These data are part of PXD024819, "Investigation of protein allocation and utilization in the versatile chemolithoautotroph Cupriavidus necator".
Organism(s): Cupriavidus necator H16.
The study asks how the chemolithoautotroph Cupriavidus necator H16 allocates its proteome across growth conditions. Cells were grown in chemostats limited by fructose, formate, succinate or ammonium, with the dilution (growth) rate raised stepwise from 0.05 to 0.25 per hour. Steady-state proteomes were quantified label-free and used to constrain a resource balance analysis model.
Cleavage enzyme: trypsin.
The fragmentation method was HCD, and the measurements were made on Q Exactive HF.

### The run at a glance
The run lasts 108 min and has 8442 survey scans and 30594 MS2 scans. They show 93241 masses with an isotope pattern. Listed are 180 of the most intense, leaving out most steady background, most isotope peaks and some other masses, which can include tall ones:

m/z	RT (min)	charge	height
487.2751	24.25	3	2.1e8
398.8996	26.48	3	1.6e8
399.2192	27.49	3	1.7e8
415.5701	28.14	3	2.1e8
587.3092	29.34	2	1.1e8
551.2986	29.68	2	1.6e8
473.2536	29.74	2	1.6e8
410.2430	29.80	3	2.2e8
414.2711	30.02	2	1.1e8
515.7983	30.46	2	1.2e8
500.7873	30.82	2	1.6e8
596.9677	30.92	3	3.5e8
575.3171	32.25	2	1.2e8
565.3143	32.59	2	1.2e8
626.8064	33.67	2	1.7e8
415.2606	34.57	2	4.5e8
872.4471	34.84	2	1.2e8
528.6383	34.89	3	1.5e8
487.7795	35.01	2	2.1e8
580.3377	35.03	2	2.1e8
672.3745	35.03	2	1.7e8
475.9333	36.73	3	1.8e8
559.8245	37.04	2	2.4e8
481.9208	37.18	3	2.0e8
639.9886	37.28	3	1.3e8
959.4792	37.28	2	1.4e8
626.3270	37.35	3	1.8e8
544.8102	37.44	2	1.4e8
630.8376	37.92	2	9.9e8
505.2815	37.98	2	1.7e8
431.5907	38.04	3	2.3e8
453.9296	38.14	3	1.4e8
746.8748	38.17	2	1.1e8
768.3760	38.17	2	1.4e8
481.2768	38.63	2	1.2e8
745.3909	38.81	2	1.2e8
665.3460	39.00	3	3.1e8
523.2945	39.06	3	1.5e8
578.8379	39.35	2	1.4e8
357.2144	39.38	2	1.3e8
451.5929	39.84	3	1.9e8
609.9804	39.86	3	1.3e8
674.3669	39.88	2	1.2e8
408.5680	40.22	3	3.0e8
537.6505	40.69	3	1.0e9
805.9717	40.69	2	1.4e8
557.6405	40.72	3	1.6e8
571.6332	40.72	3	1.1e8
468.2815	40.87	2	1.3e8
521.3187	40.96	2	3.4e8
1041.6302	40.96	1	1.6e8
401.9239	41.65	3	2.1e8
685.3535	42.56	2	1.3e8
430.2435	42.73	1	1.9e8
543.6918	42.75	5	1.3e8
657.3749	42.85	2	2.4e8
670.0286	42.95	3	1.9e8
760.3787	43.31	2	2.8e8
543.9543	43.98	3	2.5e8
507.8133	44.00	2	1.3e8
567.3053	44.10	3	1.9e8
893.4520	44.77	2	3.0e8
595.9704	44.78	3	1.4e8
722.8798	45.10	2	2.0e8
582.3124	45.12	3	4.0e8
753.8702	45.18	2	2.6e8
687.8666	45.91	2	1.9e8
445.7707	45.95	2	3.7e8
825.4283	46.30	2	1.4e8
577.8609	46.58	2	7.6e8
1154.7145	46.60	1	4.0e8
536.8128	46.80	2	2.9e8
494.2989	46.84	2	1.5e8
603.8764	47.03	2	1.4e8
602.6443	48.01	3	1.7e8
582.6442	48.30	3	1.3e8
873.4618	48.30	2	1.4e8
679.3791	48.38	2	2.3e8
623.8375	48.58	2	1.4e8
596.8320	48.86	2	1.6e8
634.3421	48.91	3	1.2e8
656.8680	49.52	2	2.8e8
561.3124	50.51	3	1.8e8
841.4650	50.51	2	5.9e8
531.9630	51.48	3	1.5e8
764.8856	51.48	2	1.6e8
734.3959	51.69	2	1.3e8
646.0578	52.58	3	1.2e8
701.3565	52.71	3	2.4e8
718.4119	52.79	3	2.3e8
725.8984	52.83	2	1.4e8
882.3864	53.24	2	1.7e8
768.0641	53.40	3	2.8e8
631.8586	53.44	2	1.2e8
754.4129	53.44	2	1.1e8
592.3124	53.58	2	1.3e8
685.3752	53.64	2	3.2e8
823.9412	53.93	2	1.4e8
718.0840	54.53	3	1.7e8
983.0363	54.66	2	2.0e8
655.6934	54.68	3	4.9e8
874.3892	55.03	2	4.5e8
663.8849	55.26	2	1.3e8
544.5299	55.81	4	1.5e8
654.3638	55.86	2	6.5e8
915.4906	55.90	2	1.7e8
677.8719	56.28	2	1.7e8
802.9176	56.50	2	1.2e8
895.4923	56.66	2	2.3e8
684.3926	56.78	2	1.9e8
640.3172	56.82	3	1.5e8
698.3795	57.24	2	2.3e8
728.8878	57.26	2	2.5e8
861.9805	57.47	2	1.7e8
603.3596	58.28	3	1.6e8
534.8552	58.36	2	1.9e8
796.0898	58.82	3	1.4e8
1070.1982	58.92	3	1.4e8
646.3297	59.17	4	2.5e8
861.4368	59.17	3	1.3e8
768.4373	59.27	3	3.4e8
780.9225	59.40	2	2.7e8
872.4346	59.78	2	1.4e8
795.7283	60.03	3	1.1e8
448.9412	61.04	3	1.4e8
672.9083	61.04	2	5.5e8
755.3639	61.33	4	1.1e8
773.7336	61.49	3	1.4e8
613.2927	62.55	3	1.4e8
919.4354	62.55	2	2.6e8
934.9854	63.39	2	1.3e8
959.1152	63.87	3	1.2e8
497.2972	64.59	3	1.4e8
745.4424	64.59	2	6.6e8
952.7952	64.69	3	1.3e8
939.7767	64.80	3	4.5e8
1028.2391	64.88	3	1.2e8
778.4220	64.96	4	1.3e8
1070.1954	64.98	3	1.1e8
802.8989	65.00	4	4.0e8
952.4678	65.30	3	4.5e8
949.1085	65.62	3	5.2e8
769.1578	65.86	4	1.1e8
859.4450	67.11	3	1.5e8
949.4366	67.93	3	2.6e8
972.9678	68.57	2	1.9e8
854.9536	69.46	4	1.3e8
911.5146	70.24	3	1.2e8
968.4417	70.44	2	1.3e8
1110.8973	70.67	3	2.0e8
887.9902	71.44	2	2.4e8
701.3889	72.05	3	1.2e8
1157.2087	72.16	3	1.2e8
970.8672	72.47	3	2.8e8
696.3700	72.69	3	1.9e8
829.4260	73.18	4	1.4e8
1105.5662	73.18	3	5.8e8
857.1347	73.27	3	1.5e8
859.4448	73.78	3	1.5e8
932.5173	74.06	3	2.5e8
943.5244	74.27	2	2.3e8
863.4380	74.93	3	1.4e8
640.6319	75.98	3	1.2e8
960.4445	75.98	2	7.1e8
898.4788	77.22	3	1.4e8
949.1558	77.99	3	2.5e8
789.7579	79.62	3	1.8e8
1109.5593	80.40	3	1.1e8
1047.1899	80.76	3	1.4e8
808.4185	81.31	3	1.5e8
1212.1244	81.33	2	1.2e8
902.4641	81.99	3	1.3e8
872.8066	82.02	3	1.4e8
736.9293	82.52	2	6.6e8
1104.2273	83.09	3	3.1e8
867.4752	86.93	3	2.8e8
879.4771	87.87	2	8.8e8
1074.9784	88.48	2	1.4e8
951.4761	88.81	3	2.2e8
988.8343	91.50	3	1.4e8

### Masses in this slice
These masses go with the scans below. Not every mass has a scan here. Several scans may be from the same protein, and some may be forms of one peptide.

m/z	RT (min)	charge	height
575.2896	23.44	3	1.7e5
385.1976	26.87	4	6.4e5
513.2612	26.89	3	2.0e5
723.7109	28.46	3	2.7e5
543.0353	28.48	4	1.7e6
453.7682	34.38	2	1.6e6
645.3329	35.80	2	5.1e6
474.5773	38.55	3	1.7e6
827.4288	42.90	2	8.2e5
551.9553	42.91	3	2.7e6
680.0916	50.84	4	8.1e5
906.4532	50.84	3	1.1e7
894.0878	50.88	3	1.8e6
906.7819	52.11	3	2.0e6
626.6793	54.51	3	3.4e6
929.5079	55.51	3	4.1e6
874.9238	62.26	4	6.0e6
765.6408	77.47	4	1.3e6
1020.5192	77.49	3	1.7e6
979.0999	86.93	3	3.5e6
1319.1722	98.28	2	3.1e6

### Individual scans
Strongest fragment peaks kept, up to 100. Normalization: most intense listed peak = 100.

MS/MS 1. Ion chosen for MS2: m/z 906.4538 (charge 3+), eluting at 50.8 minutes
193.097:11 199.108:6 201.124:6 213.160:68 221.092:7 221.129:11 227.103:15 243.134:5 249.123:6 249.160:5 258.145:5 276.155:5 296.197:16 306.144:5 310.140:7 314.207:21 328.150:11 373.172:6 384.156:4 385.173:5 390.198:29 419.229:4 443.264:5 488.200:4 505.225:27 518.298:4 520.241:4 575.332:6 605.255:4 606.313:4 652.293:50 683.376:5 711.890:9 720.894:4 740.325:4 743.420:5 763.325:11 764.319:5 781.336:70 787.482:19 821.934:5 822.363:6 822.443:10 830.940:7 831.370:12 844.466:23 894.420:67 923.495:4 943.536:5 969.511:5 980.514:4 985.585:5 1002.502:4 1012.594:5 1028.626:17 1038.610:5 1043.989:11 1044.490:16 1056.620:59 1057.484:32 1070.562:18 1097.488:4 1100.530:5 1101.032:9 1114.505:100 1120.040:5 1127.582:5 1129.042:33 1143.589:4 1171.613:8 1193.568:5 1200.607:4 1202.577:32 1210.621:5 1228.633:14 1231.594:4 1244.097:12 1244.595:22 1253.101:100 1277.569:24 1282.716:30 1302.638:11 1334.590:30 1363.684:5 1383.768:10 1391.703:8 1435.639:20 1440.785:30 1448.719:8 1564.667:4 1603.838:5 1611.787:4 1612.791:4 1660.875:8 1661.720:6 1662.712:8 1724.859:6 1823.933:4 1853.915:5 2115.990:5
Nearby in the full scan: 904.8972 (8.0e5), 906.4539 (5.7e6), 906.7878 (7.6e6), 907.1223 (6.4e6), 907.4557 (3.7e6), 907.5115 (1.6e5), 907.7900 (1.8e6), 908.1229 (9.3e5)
Candidate sequences: {"IVTFGIRPTAPETGYGYIEFDNEK": "confident, 99%"}
Source protein: mannose-1-phosphate guanylyltransferase (manC2, Q0K7P0)
Annotation: 1253.101 [y22++], 1114.505 [y9], 781.336 [y6], 213.160 [b2], 894.420 [y7], 1056.620 [b10], 652.293 [y5], 1129.042 [y20++], 1202.577 [y21++], 1057.484 [y8], 1334.590 [y11], 1282.716 [b12], 1440.785 [b14], 390.198 [y3], 505.225 [y4], 1277.569 [y10], 1244.595 [y22-NH3++], 314.207 [b3], 1435.639 [y12], 787.482 [b7], 1028.626 [a10], 1044.490 [y18++ 13C], 296.197 [b3-H2O], 227.103 [internal PE], 831.370 [y14++], 1244.097 [y22-H2O++], 1302.638 [y23++], 193.097 [internal GY-CO], 763.325 [y6-H2O], 328.150 [internal PET], 221.129 [internal TF-CO], 1043.989 [y18++], 1383.768 [b13], 1101.032 [y19++ 13C], 711.890 [b14-H2O++], 1662.712 [y14 13C], 1660.875 [b16], 310.140 [internal PET-H2O], 221.092 [internal GY], 830.940 [b16++], 201.124 [internal VT], 199.108 [internal PT], 373.172 [y3-NH3], 822.363 [y14-H2O++], 1661.720 [y14], 249.123 [internal TF], 276.155 [y2], 258.145 [y2-H2O], 443.264 [b4-H2O], 1100.530 [y19++], 985.585 [b9], 306.144 [internal TFG], 1603.838 [b15], 683.376 [b13-H2O++], 1193.568 [y21-H2O++], 385.173 [internal PETG], 243.134 [internal IE], 821.934 [b16-H2O++], 1038.610 [b10-H2O], 1120.040 [y20-H2O++], 520.241 [y8-H2O++], 720.894 [b14++], 605.255 [internal PETGYG], 1564.667 [y13], 518.298 [b5], 488.200 [y4-NH3], 1823.933 [b17], 384.156 [internal YGY], 1097.488 [y9-NH3], 419.229 [internal TFGI]

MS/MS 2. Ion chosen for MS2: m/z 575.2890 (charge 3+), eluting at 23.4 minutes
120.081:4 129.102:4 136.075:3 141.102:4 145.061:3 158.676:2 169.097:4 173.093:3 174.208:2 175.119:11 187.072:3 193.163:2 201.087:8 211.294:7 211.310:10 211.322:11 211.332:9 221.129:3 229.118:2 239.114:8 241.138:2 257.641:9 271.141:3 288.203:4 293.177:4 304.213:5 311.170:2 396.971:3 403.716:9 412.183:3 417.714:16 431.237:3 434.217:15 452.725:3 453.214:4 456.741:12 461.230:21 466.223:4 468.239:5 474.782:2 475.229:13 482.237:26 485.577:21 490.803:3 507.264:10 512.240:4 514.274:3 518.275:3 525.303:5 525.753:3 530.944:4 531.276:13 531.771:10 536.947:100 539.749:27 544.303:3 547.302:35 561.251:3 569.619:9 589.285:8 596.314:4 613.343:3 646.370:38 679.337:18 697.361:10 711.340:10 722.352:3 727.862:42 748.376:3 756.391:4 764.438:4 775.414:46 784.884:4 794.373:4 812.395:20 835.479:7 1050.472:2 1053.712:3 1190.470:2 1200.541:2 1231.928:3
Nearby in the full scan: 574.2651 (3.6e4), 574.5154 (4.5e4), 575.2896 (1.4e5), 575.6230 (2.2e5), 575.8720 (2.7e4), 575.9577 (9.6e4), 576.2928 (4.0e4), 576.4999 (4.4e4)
Candidate sequences: {"DPNRVETHEVLMQR": "confident, 99%"}
Source protein: Ferredoxin (H16_A0368, Q0KEQ2)
Annotation: 536.947 [y13+++], 775.414 [y6], 646.370 [y5], 547.302 [y4], 539.749 [b9++], 812.395 [b7], 434.217 [y3], 475.229 [b8++], 456.741 [y7++], 175.119 [y1], 507.264 [y8++], 697.361 [internal PNRVET], 711.340 [b6], 569.619 [precursor-NH3+++], 589.285 [b10++], 794.373 [b7-H2O], 596.314 [internal PNRVE], 756.391 [y12++], 466.223 [b8-H2O++]

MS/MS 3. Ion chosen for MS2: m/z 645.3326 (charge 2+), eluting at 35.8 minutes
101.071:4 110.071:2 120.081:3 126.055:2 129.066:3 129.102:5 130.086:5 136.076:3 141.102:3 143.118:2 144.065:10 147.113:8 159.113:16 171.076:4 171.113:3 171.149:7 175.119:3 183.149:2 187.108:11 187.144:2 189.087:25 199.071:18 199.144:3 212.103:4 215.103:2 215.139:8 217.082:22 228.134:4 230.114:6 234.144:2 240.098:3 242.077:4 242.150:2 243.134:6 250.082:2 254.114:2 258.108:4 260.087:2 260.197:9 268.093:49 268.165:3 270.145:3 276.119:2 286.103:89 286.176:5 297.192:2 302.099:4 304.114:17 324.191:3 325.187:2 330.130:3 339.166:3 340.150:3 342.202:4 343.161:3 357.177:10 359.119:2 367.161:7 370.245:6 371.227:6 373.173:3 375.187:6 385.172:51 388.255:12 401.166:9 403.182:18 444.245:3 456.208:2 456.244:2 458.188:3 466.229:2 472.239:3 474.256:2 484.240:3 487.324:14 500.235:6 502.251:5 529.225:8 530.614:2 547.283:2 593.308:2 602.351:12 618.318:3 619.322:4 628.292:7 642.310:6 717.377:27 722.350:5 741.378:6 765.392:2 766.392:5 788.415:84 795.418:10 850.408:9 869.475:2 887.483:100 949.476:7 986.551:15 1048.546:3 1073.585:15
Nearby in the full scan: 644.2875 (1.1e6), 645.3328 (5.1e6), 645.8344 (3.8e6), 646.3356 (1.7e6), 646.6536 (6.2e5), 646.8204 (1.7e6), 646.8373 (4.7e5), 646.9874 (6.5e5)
Candidate sequences: {"DTSVVADDVQIK": "confident, 99%"}
Source protein: Polyisoprenoid-binding protein (H16_A3122, Q0K724)
Annotation: 887.483 [y8], 286.103 [b3-H2O], 788.415 [y7], 385.172 [b4-H2O], 717.377 [y6], 189.087 [a2], 217.082 [b2], 199.071 [b2-H2O], 403.182 [b4], 304.114 [b3], 159.113 [internal SV-CO], 986.551 [y9], 1073.585 [y10], 487.324 [y4], 388.255 [y3], 602.351 [y5], 187.108 [internal SV], 401.166 [internal VADD], 260.197 [y2], 147.113 [y1], 171.149 [internal VV-CO], 370.245 [y3-H2O], 371.227 [y3-NH3], 375.187 [a4], 502.251 [b5], 130.086 [y1-NH3], 286.176 [internal SVV], 129.102 [y1-H2O], 228.134 [internal VQ], 101.071 [Q immonium], 302.099 [internal ADD], 171.113 [internal VA], 484.240 [b5-H2O], 458.188 [internal DDVQ], 343.161 [internal DVQ], 199.144 [internal VV], 444.245 [y8++], 330.130 [internal DDV], 268.165 [internal SVV-H2O], 456.244 [internal DVQI], 215.103 [internal DV], 143.118 [internal VA-CO], 869.475 [y8-H2O], 474.256 [a5], 242.150 [internal QI], 276.119 [a3]
Further peaks fit a co-eluting peptide: AGDDYFAASVDR/2 at m/z 643.79, with 129.066 [b2], 175.119 [y1], 359.119 [b4], 547.283 [y5], 618.318 [y6], 765.392 [y7]

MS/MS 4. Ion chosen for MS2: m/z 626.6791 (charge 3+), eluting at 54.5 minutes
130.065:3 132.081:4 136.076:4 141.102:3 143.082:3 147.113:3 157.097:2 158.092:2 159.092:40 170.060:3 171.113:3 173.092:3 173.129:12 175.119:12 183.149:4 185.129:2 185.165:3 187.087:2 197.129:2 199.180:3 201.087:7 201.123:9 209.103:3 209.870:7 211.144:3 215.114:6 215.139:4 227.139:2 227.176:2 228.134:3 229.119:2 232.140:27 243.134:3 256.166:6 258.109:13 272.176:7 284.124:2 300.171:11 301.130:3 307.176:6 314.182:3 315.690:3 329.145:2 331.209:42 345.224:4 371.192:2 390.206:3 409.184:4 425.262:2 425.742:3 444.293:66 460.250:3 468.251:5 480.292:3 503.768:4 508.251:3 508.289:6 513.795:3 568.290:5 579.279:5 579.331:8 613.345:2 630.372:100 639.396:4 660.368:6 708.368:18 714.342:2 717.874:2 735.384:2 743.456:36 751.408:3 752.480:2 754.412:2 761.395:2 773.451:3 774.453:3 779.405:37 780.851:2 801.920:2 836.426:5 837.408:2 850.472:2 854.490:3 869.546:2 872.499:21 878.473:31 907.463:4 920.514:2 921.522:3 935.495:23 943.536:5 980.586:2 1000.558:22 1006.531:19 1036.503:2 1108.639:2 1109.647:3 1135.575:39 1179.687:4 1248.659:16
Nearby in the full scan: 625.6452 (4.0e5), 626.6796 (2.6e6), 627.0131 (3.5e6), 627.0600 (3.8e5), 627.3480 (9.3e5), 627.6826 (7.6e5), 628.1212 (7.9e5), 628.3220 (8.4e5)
Candidate sequences: {"SLVAHAEAVGAELWLVGR": "confident, 99%"}
Source protein: Dihydrofolate synthase/folylpolyglutamate synthase (folC, Q0K8H9)
Annotation: 630.372 [y5], 444.293 [y4], 331.209 [y3], 159.092 [W immonium], 1135.575 [b12], 779.405 [b8], 743.456 [y6], 878.473 [b9], 232.140 [y2], 935.495 [b10], 1000.558 [y9], 872.499 [y7], 1006.531 [b11], 708.368 [b7], 1248.659 [b13], 258.109 [internal GAE], 175.119 [y1], 173.129 [a2], 300.171 [internal LW], 201.123 [b2], 201.087 [internal AE], 272.176 [internal LW-CO], 307.176 [y5-NH3++], 508.289 [b5], 215.114 [y2-NH3], 568.290 [b12++], 468.251 [b10++], 943.536 [y8], 215.139 [internal EL-CO], 503.768 [b11++], 409.184 [internal AHAE], 243.134 [internal EL], 209.103 [internal AH], 854.490 [y7-H2O], 480.292 [a5], 315.690 [y5++], 173.092 [internal AE-CO], 751.408 [a8], 314.182 [y3-NH3], 171.113 [internal VA], 390.206 [b8++], 228.134 [internal AVG], 717.874 [b14++], 761.395 [b8-H2O], 754.412 [y14++], 371.192 [internal AEAV], 613.345 [y5-NH3], 158.092 [y1-NH3], 157.097 [internal VG]
Further peaks fit a co-eluting peptide: AALLAEQAGADLITLHLR/3 at m/z 626.03, with 143.082 [b2], 256.166 [b3], 425.262 [y3], 639.396 [y5], 752.480 [y6], 980.586 [y8], 1179.687 [y11]

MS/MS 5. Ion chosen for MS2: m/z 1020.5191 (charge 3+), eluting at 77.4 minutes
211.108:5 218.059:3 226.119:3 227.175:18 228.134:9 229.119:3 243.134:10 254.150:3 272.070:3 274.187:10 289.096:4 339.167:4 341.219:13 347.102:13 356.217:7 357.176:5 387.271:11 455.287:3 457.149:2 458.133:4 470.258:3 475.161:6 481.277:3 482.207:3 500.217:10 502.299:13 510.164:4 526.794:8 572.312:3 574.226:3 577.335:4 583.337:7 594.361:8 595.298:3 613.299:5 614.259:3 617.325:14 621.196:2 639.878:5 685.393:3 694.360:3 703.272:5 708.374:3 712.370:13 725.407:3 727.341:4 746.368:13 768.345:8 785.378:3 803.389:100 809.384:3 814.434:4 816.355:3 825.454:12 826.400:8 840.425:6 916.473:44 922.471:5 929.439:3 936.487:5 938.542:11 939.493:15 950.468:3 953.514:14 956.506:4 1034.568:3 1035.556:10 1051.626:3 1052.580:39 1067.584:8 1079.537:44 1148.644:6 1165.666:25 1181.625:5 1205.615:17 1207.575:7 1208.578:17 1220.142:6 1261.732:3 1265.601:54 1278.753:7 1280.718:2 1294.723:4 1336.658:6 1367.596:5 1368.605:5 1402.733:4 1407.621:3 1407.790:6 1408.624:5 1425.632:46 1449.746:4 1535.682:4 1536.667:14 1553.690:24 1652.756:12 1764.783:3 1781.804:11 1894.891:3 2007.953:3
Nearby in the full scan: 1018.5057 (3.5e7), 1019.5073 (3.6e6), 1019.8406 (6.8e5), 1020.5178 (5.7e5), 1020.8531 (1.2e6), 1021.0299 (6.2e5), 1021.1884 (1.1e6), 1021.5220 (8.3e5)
Candidate sequences: {"LINPGVMDLVLIEVQC(cam)GEYLGEDDIVR": "confident, 99%"}
Source protein: mannose-1-phosphate guanylyltransferase (manC2, Q0K7P0)
Annotation: 803.389 [y7], 1265.601 [y11], 1425.632 [y12], 1079.537 [y9], 916.473 [y8], 1052.580 [b10], 1165.666 [b11], 1553.690 [y13], 227.175 [b2], 1208.578 [y10], 1536.667 [y13-NH3], 617.325 [y5], 953.514 [b9], 341.219 [b3], 502.299 [y4], 347.102 [internal C(cam)GE], 746.368 [y6], 1652.756 [y14], 1781.804 [y15], 387.271 [y3], 243.134 [internal IE], 1035.556 [b10-NH3], 500.217 [internal PGVMD], 274.187 [y2], 228.134 [internal IN], 594.361 [b6], 768.345 [y13-H2O++], 1278.753 [b12], 356.217 [internal LIE], 840.425 [b8], 1148.644 [b11-NH3], 1407.790 [b13], 475.161 [internal QC(cam)GE], 613.299 [internal PGVMDL], 936.487 [b9-NH3], 357.176 [internal EVQ], 289.096 [internal QC(cam)], 577.335 [b6-NH3], 1535.682 [y13-H2O], 510.164 [internal C(cam)GEY], 339.167 [internal EVQ-H2O], 708.374 [b7-NH3], 1894.891 [y16], 218.059 [internal C(cam)G], 254.150 [internal PGV], 725.407 [b7], 1034.568 [b10-H2O], 1764.783 [y15-NH3], 470.258 [internal IEVQ], 229.119 [internal DL], 455.287 [internal VLIE], 785.378 [y7-H2O], 1261.732 [b12-NH3], 2007.953 [y17], 1407.621 [y12-H2O]

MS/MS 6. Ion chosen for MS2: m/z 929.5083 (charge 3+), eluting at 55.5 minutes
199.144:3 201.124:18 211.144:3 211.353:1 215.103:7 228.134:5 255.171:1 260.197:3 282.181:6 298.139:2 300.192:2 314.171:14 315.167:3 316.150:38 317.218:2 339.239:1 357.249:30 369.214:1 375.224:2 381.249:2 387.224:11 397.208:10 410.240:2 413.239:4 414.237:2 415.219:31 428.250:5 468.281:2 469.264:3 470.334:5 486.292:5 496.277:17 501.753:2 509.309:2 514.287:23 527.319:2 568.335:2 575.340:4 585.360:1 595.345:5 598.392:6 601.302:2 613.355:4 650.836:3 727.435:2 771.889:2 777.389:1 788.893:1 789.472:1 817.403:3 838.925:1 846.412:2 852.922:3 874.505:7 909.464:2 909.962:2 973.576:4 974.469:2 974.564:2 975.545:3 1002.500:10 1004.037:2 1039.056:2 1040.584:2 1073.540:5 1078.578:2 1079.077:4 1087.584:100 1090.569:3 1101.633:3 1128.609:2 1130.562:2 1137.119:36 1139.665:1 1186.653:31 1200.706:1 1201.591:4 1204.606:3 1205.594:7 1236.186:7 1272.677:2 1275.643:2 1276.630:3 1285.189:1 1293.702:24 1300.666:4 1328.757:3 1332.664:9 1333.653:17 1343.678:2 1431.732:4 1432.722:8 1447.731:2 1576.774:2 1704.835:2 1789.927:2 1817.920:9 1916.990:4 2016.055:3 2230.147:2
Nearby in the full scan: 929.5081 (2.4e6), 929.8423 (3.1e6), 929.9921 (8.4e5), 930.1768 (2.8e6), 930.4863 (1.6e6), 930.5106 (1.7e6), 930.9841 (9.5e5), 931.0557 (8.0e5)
Candidate sequences: {"TVDVVVPATYRQEGAVQVFEGALPIK": "confident, 99%"}
Source protein: Polyisoprenoid-binding protein (H16_A3122, Q0K724)
Annotation: 1087.584 [y20++], 316.150 [b3], 1137.119 [y21++], 415.219 [b4], 1186.653 [y22++], 357.249 [y3], 1293.702 [y24++], 514.287 [b5], 201.124 [b2], 496.277 [b5-H2O], 314.171 [internal VDV], 387.224 [a4], 397.208 [b4-H2O], 215.103 [internal VD], 1236.186 [y23++], 874.505 [y8], 598.392 [y6], 282.181 [internal ALP], 595.345 [b6-H2O], 470.334 [y4], 486.292 [a5], 228.134 [internal VQ], 413.239 [internal VDVV], 613.355 [b6], 1079.077 [y20-NH3++], 973.576 [y9], 1101.633 [y10], 211.144 [internal LP], 199.144 [internal VV], 1328.757 [y13], 260.197 [y2], 1039.056 [y19++], 727.435 [y7], 298.139 [b3-H2O], 1128.609 [y21-NH3++], 1078.578 [y20-H2O++], 1200.706 [y11], 339.239 [y3-H2O], 369.214 [internal VPAT], 585.360 [a6], 1285.189 [y24-NH3++]

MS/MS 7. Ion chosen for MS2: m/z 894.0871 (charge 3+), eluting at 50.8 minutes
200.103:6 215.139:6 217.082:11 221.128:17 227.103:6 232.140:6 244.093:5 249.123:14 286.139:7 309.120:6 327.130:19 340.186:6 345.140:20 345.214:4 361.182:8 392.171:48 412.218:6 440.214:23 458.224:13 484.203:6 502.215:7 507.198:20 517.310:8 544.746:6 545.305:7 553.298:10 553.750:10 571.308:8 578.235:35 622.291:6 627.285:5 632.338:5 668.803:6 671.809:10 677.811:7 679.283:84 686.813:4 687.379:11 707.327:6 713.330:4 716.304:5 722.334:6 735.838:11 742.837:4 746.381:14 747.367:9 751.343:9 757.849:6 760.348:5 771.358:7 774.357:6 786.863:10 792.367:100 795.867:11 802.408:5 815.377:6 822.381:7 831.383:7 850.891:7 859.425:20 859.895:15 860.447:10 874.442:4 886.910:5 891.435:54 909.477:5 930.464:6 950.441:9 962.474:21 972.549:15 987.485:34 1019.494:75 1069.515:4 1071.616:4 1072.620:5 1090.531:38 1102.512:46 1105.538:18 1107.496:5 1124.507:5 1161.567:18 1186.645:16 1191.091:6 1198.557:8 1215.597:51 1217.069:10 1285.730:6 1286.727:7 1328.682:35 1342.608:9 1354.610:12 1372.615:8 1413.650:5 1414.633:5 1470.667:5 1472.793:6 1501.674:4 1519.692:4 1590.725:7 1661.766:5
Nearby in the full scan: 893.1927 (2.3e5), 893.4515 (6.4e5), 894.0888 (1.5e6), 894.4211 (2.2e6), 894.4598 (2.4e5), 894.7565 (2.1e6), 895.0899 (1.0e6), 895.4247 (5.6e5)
Candidate sequences: {"FTPELLHAC(cam)ESSFAAGAVLTADGC(cam)R": "confident, 99%"}
Source protein: mannose-1-phosphate guanylyltransferase (manC2, Q0K7P0)
Annotation: 792.367 [y7], 679.283 [y6], 1019.494 [y10], 891.435 [y8], 392.171 [y3], 1090.531 [y11], 578.235 [y5], 962.474 [y9], 345.140 [internal TADG], 507.198 [y4], 1161.567 [y12], 221.128 [a2], 859.895 [b16++], 249.123 [b2], 1354.610 [b12-H2O], 795.867 [b14++], 786.863 [b14-H2O++], 751.343 [b13-H2O++], 1372.615 [b12], 1198.557 [b10], 831.383 [b15++], 850.891 [b16-H2O++], 677.811 [b12-H2O++], 822.381 [b15-H2O++], 1590.725 [b14], 200.103 [internal AAG], 340.186 [internal PEL], 774.357 [y7-H2O], 227.103 [internal PE], 215.139 [internal LT], 244.093 [internal ADG], 1661.766 [b15], 909.477 [b8], 760.348 [b13++], 1519.692 [b13], 1501.674 [b13-H2O], 1069.515 [b9], 686.813 [b12++]
Further peaks fit a co-eluting peptide: SEVGEVDVLINNAGITR/2 at m/z 893.47, with 217.082 [b2], 502.215 [b5], 517.310 [y5], 716.304 [b7], 815.377 [b8]

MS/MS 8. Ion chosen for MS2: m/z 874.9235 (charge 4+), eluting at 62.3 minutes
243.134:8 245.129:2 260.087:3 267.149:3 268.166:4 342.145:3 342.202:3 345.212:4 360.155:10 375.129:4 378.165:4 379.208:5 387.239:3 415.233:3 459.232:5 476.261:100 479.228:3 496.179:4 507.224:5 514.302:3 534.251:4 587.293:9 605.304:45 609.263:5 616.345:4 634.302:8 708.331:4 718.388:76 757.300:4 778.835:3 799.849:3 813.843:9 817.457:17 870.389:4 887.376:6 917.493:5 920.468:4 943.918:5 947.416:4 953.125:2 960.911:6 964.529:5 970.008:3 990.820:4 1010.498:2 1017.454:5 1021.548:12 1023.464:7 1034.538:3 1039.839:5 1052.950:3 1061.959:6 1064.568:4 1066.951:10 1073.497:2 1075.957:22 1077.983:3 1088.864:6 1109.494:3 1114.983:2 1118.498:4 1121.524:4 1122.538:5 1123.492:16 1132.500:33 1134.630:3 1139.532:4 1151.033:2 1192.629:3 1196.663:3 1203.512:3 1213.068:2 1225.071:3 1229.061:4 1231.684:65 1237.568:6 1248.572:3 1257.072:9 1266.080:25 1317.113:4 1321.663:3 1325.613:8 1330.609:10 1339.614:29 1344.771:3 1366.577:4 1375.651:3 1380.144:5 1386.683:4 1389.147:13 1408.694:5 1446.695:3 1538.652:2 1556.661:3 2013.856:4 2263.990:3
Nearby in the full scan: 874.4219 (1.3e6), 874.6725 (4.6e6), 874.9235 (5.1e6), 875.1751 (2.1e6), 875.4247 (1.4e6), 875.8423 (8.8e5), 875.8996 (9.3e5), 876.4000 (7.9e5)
Candidate sequences: {"ETFFLTRDEC(cam)QEVNEDHIPLGFVLEPFGR isolated at M+2": "confident, 99%"}
Source protein: mannose-1-phosphate guanylyltransferase (manC2, Q0K7P0)
Annotation: 476.261 [y4], 718.388 [y6], 1231.684 [y11], 605.304 [y5], 1132.500 [b18++], 1339.614 [b22++], 1266.080 [b21++], 1075.957 [b17++], 817.457 [y7], 1123.492 [b18-H2O++], 1389.147 [b23++], 1021.548 [y9], 360.155 [b3-H2O], 1330.609 [b22-H2O++], 1066.951 [b17-H2O++], 1257.072 [b21-H2O++], 587.293 [y5-H2O], 243.134 [internal LE], 1088.864 [y27+++], 1237.568 [b20++], 1122.538 [y28+++], 507.224 [b4-H2O], 1039.839 [y26+++], 379.208 [y3], 964.529 [y8], 1380.144 [b23-H2O++], 459.232 [y4-NH3], 2013.856 [b16], 378.165 [b3], 990.820 [y25+++], 616.345 [y11++], 920.468 [y16++], 1139.532 [b9], 1121.524 [b9-H2O], 1229.061 [b20-NH3++], 496.179 [internal NEDH], 268.166 [internal PLG], 415.233 [internal PLGF], 1134.630 [y10], 514.302 [internal PLGFV], 342.202 [internal VLE], 970.008 [y17++], 2263.990 [b18], 1556.661 [b12], 778.835 [b12++], 1344.771 [y12], 1538.652 [b12-H2O], 1010.498 [b8], 953.125 [y24+++], 245.129 [internal PF]

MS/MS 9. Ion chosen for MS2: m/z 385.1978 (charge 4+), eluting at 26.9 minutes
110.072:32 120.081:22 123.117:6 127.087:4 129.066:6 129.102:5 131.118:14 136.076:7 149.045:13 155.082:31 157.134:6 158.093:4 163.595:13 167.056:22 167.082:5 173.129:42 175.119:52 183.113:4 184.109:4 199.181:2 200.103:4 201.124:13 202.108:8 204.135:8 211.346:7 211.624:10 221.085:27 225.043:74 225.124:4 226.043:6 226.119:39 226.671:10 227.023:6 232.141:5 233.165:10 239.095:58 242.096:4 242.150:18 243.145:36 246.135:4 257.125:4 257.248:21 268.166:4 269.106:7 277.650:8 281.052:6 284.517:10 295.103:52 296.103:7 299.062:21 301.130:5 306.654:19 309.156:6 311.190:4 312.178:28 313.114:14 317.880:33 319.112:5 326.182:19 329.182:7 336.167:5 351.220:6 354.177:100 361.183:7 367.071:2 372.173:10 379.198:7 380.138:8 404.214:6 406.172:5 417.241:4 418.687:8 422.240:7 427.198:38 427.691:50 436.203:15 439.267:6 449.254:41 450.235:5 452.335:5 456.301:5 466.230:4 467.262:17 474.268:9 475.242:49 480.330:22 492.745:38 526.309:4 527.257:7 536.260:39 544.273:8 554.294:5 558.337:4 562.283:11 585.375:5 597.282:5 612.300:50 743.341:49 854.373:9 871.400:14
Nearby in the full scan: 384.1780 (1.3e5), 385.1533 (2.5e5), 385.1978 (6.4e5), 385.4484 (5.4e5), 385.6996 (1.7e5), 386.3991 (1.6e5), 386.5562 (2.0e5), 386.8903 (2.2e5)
Candidate sequences: {"PGAQLSLQMHYHR": "confident, 99%"}
Source protein: mannose-1-phosphate guanylyltransferase (manC2, Q0K7P0)
Annotation: 354.177 [b4], 175.119 [y1], 612.300 [y4], 427.691 [y6-NH3++], 743.341 [y5], 475.242 [y3], 173.129 [internal LS-CO], 449.254 [b5-H2O], 226.119 [b3], 536.260 [y8++], 492.745 [y7++], 110.072 [H immonium], 155.082 [b2], 312.178 [y2], 306.654 [y4++], 326.182 [a4], 242.150 [internal QL], 467.262 [b5], 436.203 [y6++], 871.400 [y6], 201.124 [internal LS], 372.173 [y5++], 854.373 [y6-NH3], 136.076 [Y immonium], 329.182 [internal QLS], 269.106 [internal MH], 527.257 [y8-H2O++], 439.267 [a5], 129.066 [internal GA], 450.235 [b5-NH3], 301.130 [internal HY], 336.167 [b4-H2O], 554.294 [b6], 200.103 [internal AQ], 183.113 [internal LS-H2O], 257.125 [internal GAQ], 158.093 [y1-NH3], 127.087 [a2]

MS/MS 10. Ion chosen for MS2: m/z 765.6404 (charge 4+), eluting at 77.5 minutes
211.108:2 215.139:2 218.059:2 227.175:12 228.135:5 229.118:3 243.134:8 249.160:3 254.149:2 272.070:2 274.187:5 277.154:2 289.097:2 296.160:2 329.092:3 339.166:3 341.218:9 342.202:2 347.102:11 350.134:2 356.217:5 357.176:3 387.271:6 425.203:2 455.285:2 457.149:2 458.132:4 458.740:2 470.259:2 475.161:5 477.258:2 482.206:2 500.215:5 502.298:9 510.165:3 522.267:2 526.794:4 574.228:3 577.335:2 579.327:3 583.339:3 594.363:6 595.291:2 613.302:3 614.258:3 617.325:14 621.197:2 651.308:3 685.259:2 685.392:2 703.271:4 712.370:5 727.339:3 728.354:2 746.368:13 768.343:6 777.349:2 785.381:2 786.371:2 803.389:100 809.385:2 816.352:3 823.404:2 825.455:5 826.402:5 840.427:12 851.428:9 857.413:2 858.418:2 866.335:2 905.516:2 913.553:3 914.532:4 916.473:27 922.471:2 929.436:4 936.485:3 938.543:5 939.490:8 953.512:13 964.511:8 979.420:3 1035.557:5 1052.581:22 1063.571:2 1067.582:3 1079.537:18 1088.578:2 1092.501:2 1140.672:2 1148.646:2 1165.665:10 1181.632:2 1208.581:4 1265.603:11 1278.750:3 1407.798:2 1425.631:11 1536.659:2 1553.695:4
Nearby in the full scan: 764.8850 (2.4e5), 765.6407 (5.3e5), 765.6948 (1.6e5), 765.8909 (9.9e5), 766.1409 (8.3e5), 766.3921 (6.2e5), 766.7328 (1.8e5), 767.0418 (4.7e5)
The same neutral mass as scan 5, in a different charge state and at about the same time. The peaks in common include scan 5's y6, y7, y8, y9, y10, y11, y12 and y13.
Candidate sequences: {"LINPGVMDLVLIEVQC(cam)GEYLGEDDIVR": "confident, 99%"}
Source protein: mannose-1-phosphate guanylyltransferase (manC2, Q0K7P0)
Annotation: 803.389 [y7], 916.473 [y8], 1052.581 [b10], 1079.537 [y9], 617.325 [y5], 746.368 [y6], 953.512 [b9], 227.175 [b2], 840.427 [b8], 1265.603 [y11], 347.102 [internal C(cam)GE], 1425.631 [y12], 1165.665 [b11], 502.298 [y4], 341.218 [b3], 243.134 [internal IE], 387.271 [y3], 594.363 [b6], 768.343 [y13-H2O++], 1035.557 [b10-NH3], 500.215 [internal PGVMD], 475.161 [internal QC(cam)GE], 274.187 [y2], 356.217 [internal LIE], 228.135 [internal IN], 1208.581 [y10], 1553.695 [y13], 936.485 [b9-NH3], 249.160 [internal YL-CO], 357.176 [internal EVQ], 510.165 [internal C(cam)GEY], 229.118 [internal DL], 329.092 [internal C(cam)GE-H2O], 613.302 [internal PGVMDL], 339.166 [internal EVQ-H2O], 1278.750 [b12], 218.059 [internal C(cam)G], 289.097 [internal QC(cam)], 785.381 [y7-H2O], 458.740 [y8++], 277.154 [internal YL], 1407.798 [b13], 1148.646 [b11-NH3], 823.404 [b8-NH3], 470.259 [internal IEVQ], 350.134 [internal GEY], 215.139 [internal IE-CO], 455.285 [internal VLIE], 1536.659 [y13-NH3], 577.335 [b6-NH3], 254.149 [internal PGV], 728.354 [y6-H2O], 777.349 [y13++], 342.202 [internal IEV]

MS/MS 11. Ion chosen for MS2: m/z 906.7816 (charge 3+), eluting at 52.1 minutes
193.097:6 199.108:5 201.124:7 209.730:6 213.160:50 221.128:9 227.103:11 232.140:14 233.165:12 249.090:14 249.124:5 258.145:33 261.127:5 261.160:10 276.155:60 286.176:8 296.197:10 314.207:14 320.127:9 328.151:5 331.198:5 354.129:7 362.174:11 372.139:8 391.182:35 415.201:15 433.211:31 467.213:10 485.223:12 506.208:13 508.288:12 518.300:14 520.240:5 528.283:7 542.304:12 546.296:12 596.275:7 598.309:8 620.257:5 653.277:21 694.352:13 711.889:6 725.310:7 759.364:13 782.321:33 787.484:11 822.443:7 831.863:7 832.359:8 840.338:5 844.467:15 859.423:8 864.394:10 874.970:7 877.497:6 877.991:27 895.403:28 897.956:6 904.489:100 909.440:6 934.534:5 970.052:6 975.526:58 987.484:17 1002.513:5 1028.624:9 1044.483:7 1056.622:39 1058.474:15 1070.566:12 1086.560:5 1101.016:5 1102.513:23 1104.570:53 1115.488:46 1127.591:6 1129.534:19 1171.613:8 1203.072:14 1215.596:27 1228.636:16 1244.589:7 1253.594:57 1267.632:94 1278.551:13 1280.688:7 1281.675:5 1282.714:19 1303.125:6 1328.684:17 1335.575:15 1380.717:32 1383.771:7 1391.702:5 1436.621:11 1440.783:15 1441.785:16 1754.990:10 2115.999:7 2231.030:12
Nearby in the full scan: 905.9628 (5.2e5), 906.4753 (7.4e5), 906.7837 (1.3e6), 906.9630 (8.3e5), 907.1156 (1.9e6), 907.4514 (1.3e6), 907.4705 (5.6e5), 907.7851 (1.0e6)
Compared with scan 1, this peptide measures about 0.98 Da heavier. The peaks in common include scan 1's b3, b5, b7, b10, b12, b13, b14 and y2. Shifted by that mass: that scan's y3 to 391.182, y4 to 506.208, y5 to 653.277, y6 to 782.321, y7 to 895.403.
Candidate sequences: {"IVTFGIRPTAPETGYGYIEFDN(deam)EK": "confident, 99%"}
Source protein: mannose-1-phosphate guanylyltransferase (manC2, Q0K7P0)
Annotation: 276.155 [y2], 1253.594 [y22++], 213.160 [b2], 1115.488 [y9], 1056.622 [b10], 391.182 [y3], 258.145 [y2-H2O], 782.321 [y6], 895.403 [y7], 653.277 [y5], 1129.534 [y20++], 1282.714 [b12], 1441.785 [b14 13C], 1440.783 [b14], 1058.474 [y8], 1335.575 [y11], 1203.072 [y21++], 518.300 [b5], 314.207 [b3], 1278.551 [y10], 506.208 [y4], 787.484 [b7], 1436.621 [y12], 296.197 [b3-H2O], 1028.624 [a10], 832.359 [y14++ 13C], 1244.589 [y22-H2O++], 1044.483 [y18++], 831.863 [y14++], 1383.771 [b13], 711.889 [b14-H2O++], 1303.125 [y23++], 328.151 [internal PET], 1101.016 [y19++]

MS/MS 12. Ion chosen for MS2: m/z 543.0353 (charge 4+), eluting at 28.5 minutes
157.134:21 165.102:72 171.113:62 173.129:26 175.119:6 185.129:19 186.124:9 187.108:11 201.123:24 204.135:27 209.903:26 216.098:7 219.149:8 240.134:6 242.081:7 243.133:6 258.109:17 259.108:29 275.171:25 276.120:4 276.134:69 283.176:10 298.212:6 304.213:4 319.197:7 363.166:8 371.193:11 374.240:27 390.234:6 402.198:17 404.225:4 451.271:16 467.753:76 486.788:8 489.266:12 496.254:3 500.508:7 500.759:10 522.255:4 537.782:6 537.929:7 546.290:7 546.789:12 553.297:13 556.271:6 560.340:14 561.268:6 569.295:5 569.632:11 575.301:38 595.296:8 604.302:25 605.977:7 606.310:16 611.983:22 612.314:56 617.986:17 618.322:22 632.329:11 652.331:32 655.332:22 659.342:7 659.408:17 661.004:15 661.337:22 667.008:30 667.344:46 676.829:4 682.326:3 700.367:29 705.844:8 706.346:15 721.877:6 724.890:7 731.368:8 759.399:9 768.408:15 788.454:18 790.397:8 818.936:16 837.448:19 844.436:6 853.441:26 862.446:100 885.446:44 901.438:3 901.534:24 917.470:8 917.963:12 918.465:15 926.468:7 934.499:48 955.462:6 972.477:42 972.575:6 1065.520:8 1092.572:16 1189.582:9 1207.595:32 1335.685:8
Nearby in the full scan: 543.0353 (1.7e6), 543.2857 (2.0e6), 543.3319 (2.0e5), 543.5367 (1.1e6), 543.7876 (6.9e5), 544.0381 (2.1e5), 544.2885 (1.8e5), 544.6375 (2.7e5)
Candidate sequences: {"AVFQSTSIKN(deam)GTPGKYDVAGK": "confident, 99%"}
Source protein: Polyisoprenoid-binding protein (H16_A3122, Q0K724)
Annotation: 862.446 [y17++], 467.753 [y9++], 276.134 [internal FQ], 171.113 [b2], 934.499 [y9], 667.344 [y19+++ 13C], 575.301 [y17+++], 652.331 [y6], 1207.595 [y12], 667.008 [y19+++], 374.240 [y4], 204.135 [y2], 853.441 [y17-H2O++], 173.129 [internal SI-CO], 604.302 [y12++], 275.171 [y3], 201.123 [internal SI], 618.322 [b12++], 837.448 [y8], 617.986 [y18+++], 402.198 [internal KN(deam)GT], 258.109 [internal STS-H2O], 1092.572 [y11], 818.936 [y16++], 918.465 [y18-NH3++ 13C], 768.408 [y15++], 489.266 [y5], 917.963 [y18-NH3++], 546.789 [y11++], 632.329 [b18+++], 187.108 [y2-NH3], 283.176 [internal PGK], 500.759 [y19++++ 13C], 186.124 [y2-H2O], 1189.582 [y12-H2O], 759.399 [b15++], 595.296 [y12-H2O++], 363.166 [internal FQS], 917.470 [y9-NH3], 1335.685 [y13], 724.890 [y14++], 659.342 [y13-H2O++], 546.290 [y16+++], 216.098 [internal QS], 926.468 [y18++], 500.508 [y19++++], 561.268 [internal PGKYD], 537.782 [y11-H2O++], 276.120 [internal STS]

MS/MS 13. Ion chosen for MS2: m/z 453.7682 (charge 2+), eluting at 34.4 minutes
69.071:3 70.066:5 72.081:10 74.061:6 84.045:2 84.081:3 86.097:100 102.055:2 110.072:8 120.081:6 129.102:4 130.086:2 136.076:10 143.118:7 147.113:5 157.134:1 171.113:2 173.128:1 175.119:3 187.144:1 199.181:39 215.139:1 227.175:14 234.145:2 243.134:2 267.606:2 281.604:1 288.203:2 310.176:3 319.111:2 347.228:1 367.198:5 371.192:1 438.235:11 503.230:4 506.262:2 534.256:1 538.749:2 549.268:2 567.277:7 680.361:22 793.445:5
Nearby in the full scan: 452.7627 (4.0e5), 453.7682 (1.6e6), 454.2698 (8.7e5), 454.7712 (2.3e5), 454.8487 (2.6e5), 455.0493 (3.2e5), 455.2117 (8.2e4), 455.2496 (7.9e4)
Candidate sequences: {"ILLEAGYK": "confident, 99%"}
Source protein: Dihydrofolate synthase/folylpolyglutamate synthase (folC, Q0K8H9)
Annotation: 86.097 [L/I immonium], 199.181 [a2], 680.361 [y6], 227.175 [b2], 438.235 [y4], 136.076 [Y immonium], 567.277 [y5], 367.198 [y3], 147.113 [y1], 793.445 [y7], 129.102 [y1-H2O], 310.176 [y2], 84.081 [K-NH3 immonium], 130.086 [y1-NH3], 243.134 [internal LE], 549.268 [y5-H2O], 102.055 [E immonium], 84.045 [E-H2O immonium], 215.139 [internal LE-CO], 371.192 [internal LEAG]

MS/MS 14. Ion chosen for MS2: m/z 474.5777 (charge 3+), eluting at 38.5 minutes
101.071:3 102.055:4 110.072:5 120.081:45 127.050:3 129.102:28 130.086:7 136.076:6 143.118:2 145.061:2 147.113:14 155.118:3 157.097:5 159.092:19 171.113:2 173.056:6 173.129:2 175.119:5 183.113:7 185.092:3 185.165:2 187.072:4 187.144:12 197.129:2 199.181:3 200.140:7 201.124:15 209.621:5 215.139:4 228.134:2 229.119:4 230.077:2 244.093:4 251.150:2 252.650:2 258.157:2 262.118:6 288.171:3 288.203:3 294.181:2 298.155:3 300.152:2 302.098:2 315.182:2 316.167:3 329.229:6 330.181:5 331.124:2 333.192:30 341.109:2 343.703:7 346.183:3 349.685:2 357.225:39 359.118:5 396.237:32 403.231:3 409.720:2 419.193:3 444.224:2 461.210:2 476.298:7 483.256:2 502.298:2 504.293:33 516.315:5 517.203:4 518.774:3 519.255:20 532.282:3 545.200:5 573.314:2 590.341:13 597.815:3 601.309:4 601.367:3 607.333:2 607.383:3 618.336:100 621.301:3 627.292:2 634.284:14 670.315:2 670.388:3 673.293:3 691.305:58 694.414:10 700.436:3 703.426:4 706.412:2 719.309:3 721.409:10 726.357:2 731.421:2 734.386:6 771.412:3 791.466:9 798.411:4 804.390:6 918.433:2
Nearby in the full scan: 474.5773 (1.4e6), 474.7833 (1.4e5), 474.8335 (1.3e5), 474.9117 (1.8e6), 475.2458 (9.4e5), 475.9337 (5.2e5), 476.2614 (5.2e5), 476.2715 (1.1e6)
Candidate sequences: {"RTVFNIGDGEWK": "confident, 99%"}
Source protein: Polyisoprenoid-binding protein (H16_A3122, Q0K724)
Annotation: 618.336 [b5], 691.305 [y6], 120.081 [F immonium], 357.225 [b3], 504.293 [b4], 333.192 [y2], 129.102 [y1-H2O], 519.255 [y4], 159.092 [W immonium], 201.124 [internal TV], 634.284 [y5], 147.113 [y1], 590.341 [a5], 130.086 [y1-NH3], 183.113 [internal TV-H2O], 476.298 [a4], 200.140 [internal NI-CO], 173.056 [internal GD], 329.229 [a3], 262.118 [internal FN], 804.390 [y7], 359.118 [internal GDGE], 703.426 [a6], 601.309 [b5-NH3], 102.055 [E immonium], 187.072 [internal GE], 673.293 [y6-H2O], 316.167 [y2-NH3], 771.412 [b7-NH3], 230.077 [internal GDG], 302.098 [internal DGE], 145.061 [internal GD-CO], 315.182 [y2-H2O], 171.113 [internal IG], 143.118 [internal IG-CO], 918.433 [y8], 258.157 [b2], 444.224 [y3-H2O], 252.650 [b4++], 173.129 [internal TV-CO], 731.421 [b6], 228.134 [internal NI]

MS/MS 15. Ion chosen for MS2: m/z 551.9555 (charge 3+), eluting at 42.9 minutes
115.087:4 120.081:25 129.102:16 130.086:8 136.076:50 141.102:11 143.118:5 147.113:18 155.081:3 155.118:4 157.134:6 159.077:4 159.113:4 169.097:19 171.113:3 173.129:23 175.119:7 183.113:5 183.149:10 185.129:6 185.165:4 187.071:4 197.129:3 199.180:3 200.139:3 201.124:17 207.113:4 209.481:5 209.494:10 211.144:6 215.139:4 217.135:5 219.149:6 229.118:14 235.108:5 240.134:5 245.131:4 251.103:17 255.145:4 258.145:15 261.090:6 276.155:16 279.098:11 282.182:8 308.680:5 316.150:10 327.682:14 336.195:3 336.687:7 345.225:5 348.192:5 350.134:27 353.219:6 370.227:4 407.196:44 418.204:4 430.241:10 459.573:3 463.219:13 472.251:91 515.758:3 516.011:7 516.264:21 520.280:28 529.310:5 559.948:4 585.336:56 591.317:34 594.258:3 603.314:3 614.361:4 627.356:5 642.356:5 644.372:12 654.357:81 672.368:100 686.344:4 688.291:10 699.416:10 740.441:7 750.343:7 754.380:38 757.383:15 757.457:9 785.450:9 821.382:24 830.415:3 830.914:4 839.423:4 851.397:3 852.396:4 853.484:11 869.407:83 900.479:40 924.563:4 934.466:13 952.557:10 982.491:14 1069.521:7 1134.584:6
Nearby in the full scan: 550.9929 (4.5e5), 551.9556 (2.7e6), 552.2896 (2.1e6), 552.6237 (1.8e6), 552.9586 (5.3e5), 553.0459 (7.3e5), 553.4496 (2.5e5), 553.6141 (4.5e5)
Candidate sequences: {"RVTDISIDYAIMEK": "confident, 99%"}
Source protein: mannose-1-phosphate guanylyltransferase (manC2, Q0K7P0)
Annotation: 672.368 [b6], 472.251 [b4], 869.407 [y7], 654.357 [b6-H2O], 585.336 [b5], 136.076 [Y immonium], 407.196 [y3], 900.479 [b8], 754.380 [y6], 591.317 [y5], 520.280 [y4], 350.134 [internal DYA], 120.081 [b2-NH3++], 173.129 [internal VT-CO], 147.113 [y1], 251.103 [internal DY-CO], 201.124 [internal VT], 276.155 [y2], 129.102 [y1-H2O], 258.145 [y2-H2O], 982.491 [y8], 229.118 [internal DI], 327.682 [b6-H2O++], 463.219 [internal IDYA], 644.372 [a6], 279.098 [internal DY], 316.150 [internal VTD], 785.450 [b7], 757.457 [a7], 130.086 [y1-NH3], 336.687 [b6++], 1069.521 [y9], 185.129 [internal AI], 261.090 [internal ME], 157.134 [internal AI-CO], 1134.584 [b10], 348.192 [internal YAI], 235.108 [internal YA], 183.113 [internal VT-H2O], 217.135 [internal IM-CO], 245.131 [internal IM], 207.113 [internal YA-CO], 852.396 [y7-H2O 13C], 851.397 [y7-H2O]

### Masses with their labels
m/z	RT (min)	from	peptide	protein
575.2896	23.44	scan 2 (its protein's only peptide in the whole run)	DPNRVETHEVLMQR	Ferredoxin (Q0KEQ2) (rests on one peptide)
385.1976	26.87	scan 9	PGAQLSLQMHYHR	manC2
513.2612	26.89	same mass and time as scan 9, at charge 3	PGAQLSLQMHYHR	manC2
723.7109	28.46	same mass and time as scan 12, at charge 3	AVFQSTSIKN(deam)GTPGKYDVAGK	Polyisoprenoid-binding protein (Q0K724)
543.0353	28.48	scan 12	AVFQSTSIKN(deam)GTPGKYDVAGK	Polyisoprenoid-binding protein (Q0K724)
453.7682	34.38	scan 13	ILLEAGYK	folC
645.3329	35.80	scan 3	DTSVVADDVQIK	Polyisoprenoid-binding protein (Q0K724)
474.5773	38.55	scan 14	RTVFNIGDGEWK	Polyisoprenoid-binding protein (Q0K724)
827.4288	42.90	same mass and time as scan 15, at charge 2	RVTDISIDYAIMEK	manC2
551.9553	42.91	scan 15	RVTDISIDYAIMEK	manC2
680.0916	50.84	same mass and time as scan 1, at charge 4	IVTFGIRPTAPETGYGYIEFDNEK	manC2
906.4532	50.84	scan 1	IVTFGIRPTAPETGYGYIEFDNEK	manC2
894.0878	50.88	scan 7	FTPELLHAC(cam)ESSFAAGAVLTADGC(cam)R	manC2
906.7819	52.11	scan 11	IVTFGIRPTAPETGYGYIEFDN(deam)EK	manC2
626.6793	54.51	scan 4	SLVAHAEAVGAELWLVGR	folC
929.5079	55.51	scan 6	TVDVVVPATYRQEGAVQVFEGALPIK	Polyisoprenoid-binding protein (Q0K724)
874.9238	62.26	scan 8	ETFFLTRDEC(cam)QEVNEDHIPLGFVLEPFGR isolated at M+2	manC2
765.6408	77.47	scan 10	LINPGVMDLVLIEVQC(cam)GEYLGEDDIVR	manC2
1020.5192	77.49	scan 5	LINPGVMDLVLIEVQC(cam)GEYLGEDDIVR	manC2
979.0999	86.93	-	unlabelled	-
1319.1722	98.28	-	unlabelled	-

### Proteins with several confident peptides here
- Scans 1, 5, 7, 8, 9, 10, 11 and 15: 6 peptides of mannose-1-phosphate guanylyltransferase (manC2, Q0K7P0). These scans cover residues 61-89, 143-166, 216-240, 251-264, 394-406 and 444-470 of its 479 residues.
- Scans 3, 6, 12 and 14: 4 peptides of Polyisoprenoid-binding protein (H16_A3122, Q0K724). These scans cover residues 105-125 and 132-181 of its 189 residues.
- Scans 4 and 13: 2 peptides of Dihydrofolate synthase/folylpolyglutamate synthase (folC, Q0K8H9). These scans cover residues 63-70 and 205-222 of its 436 residues.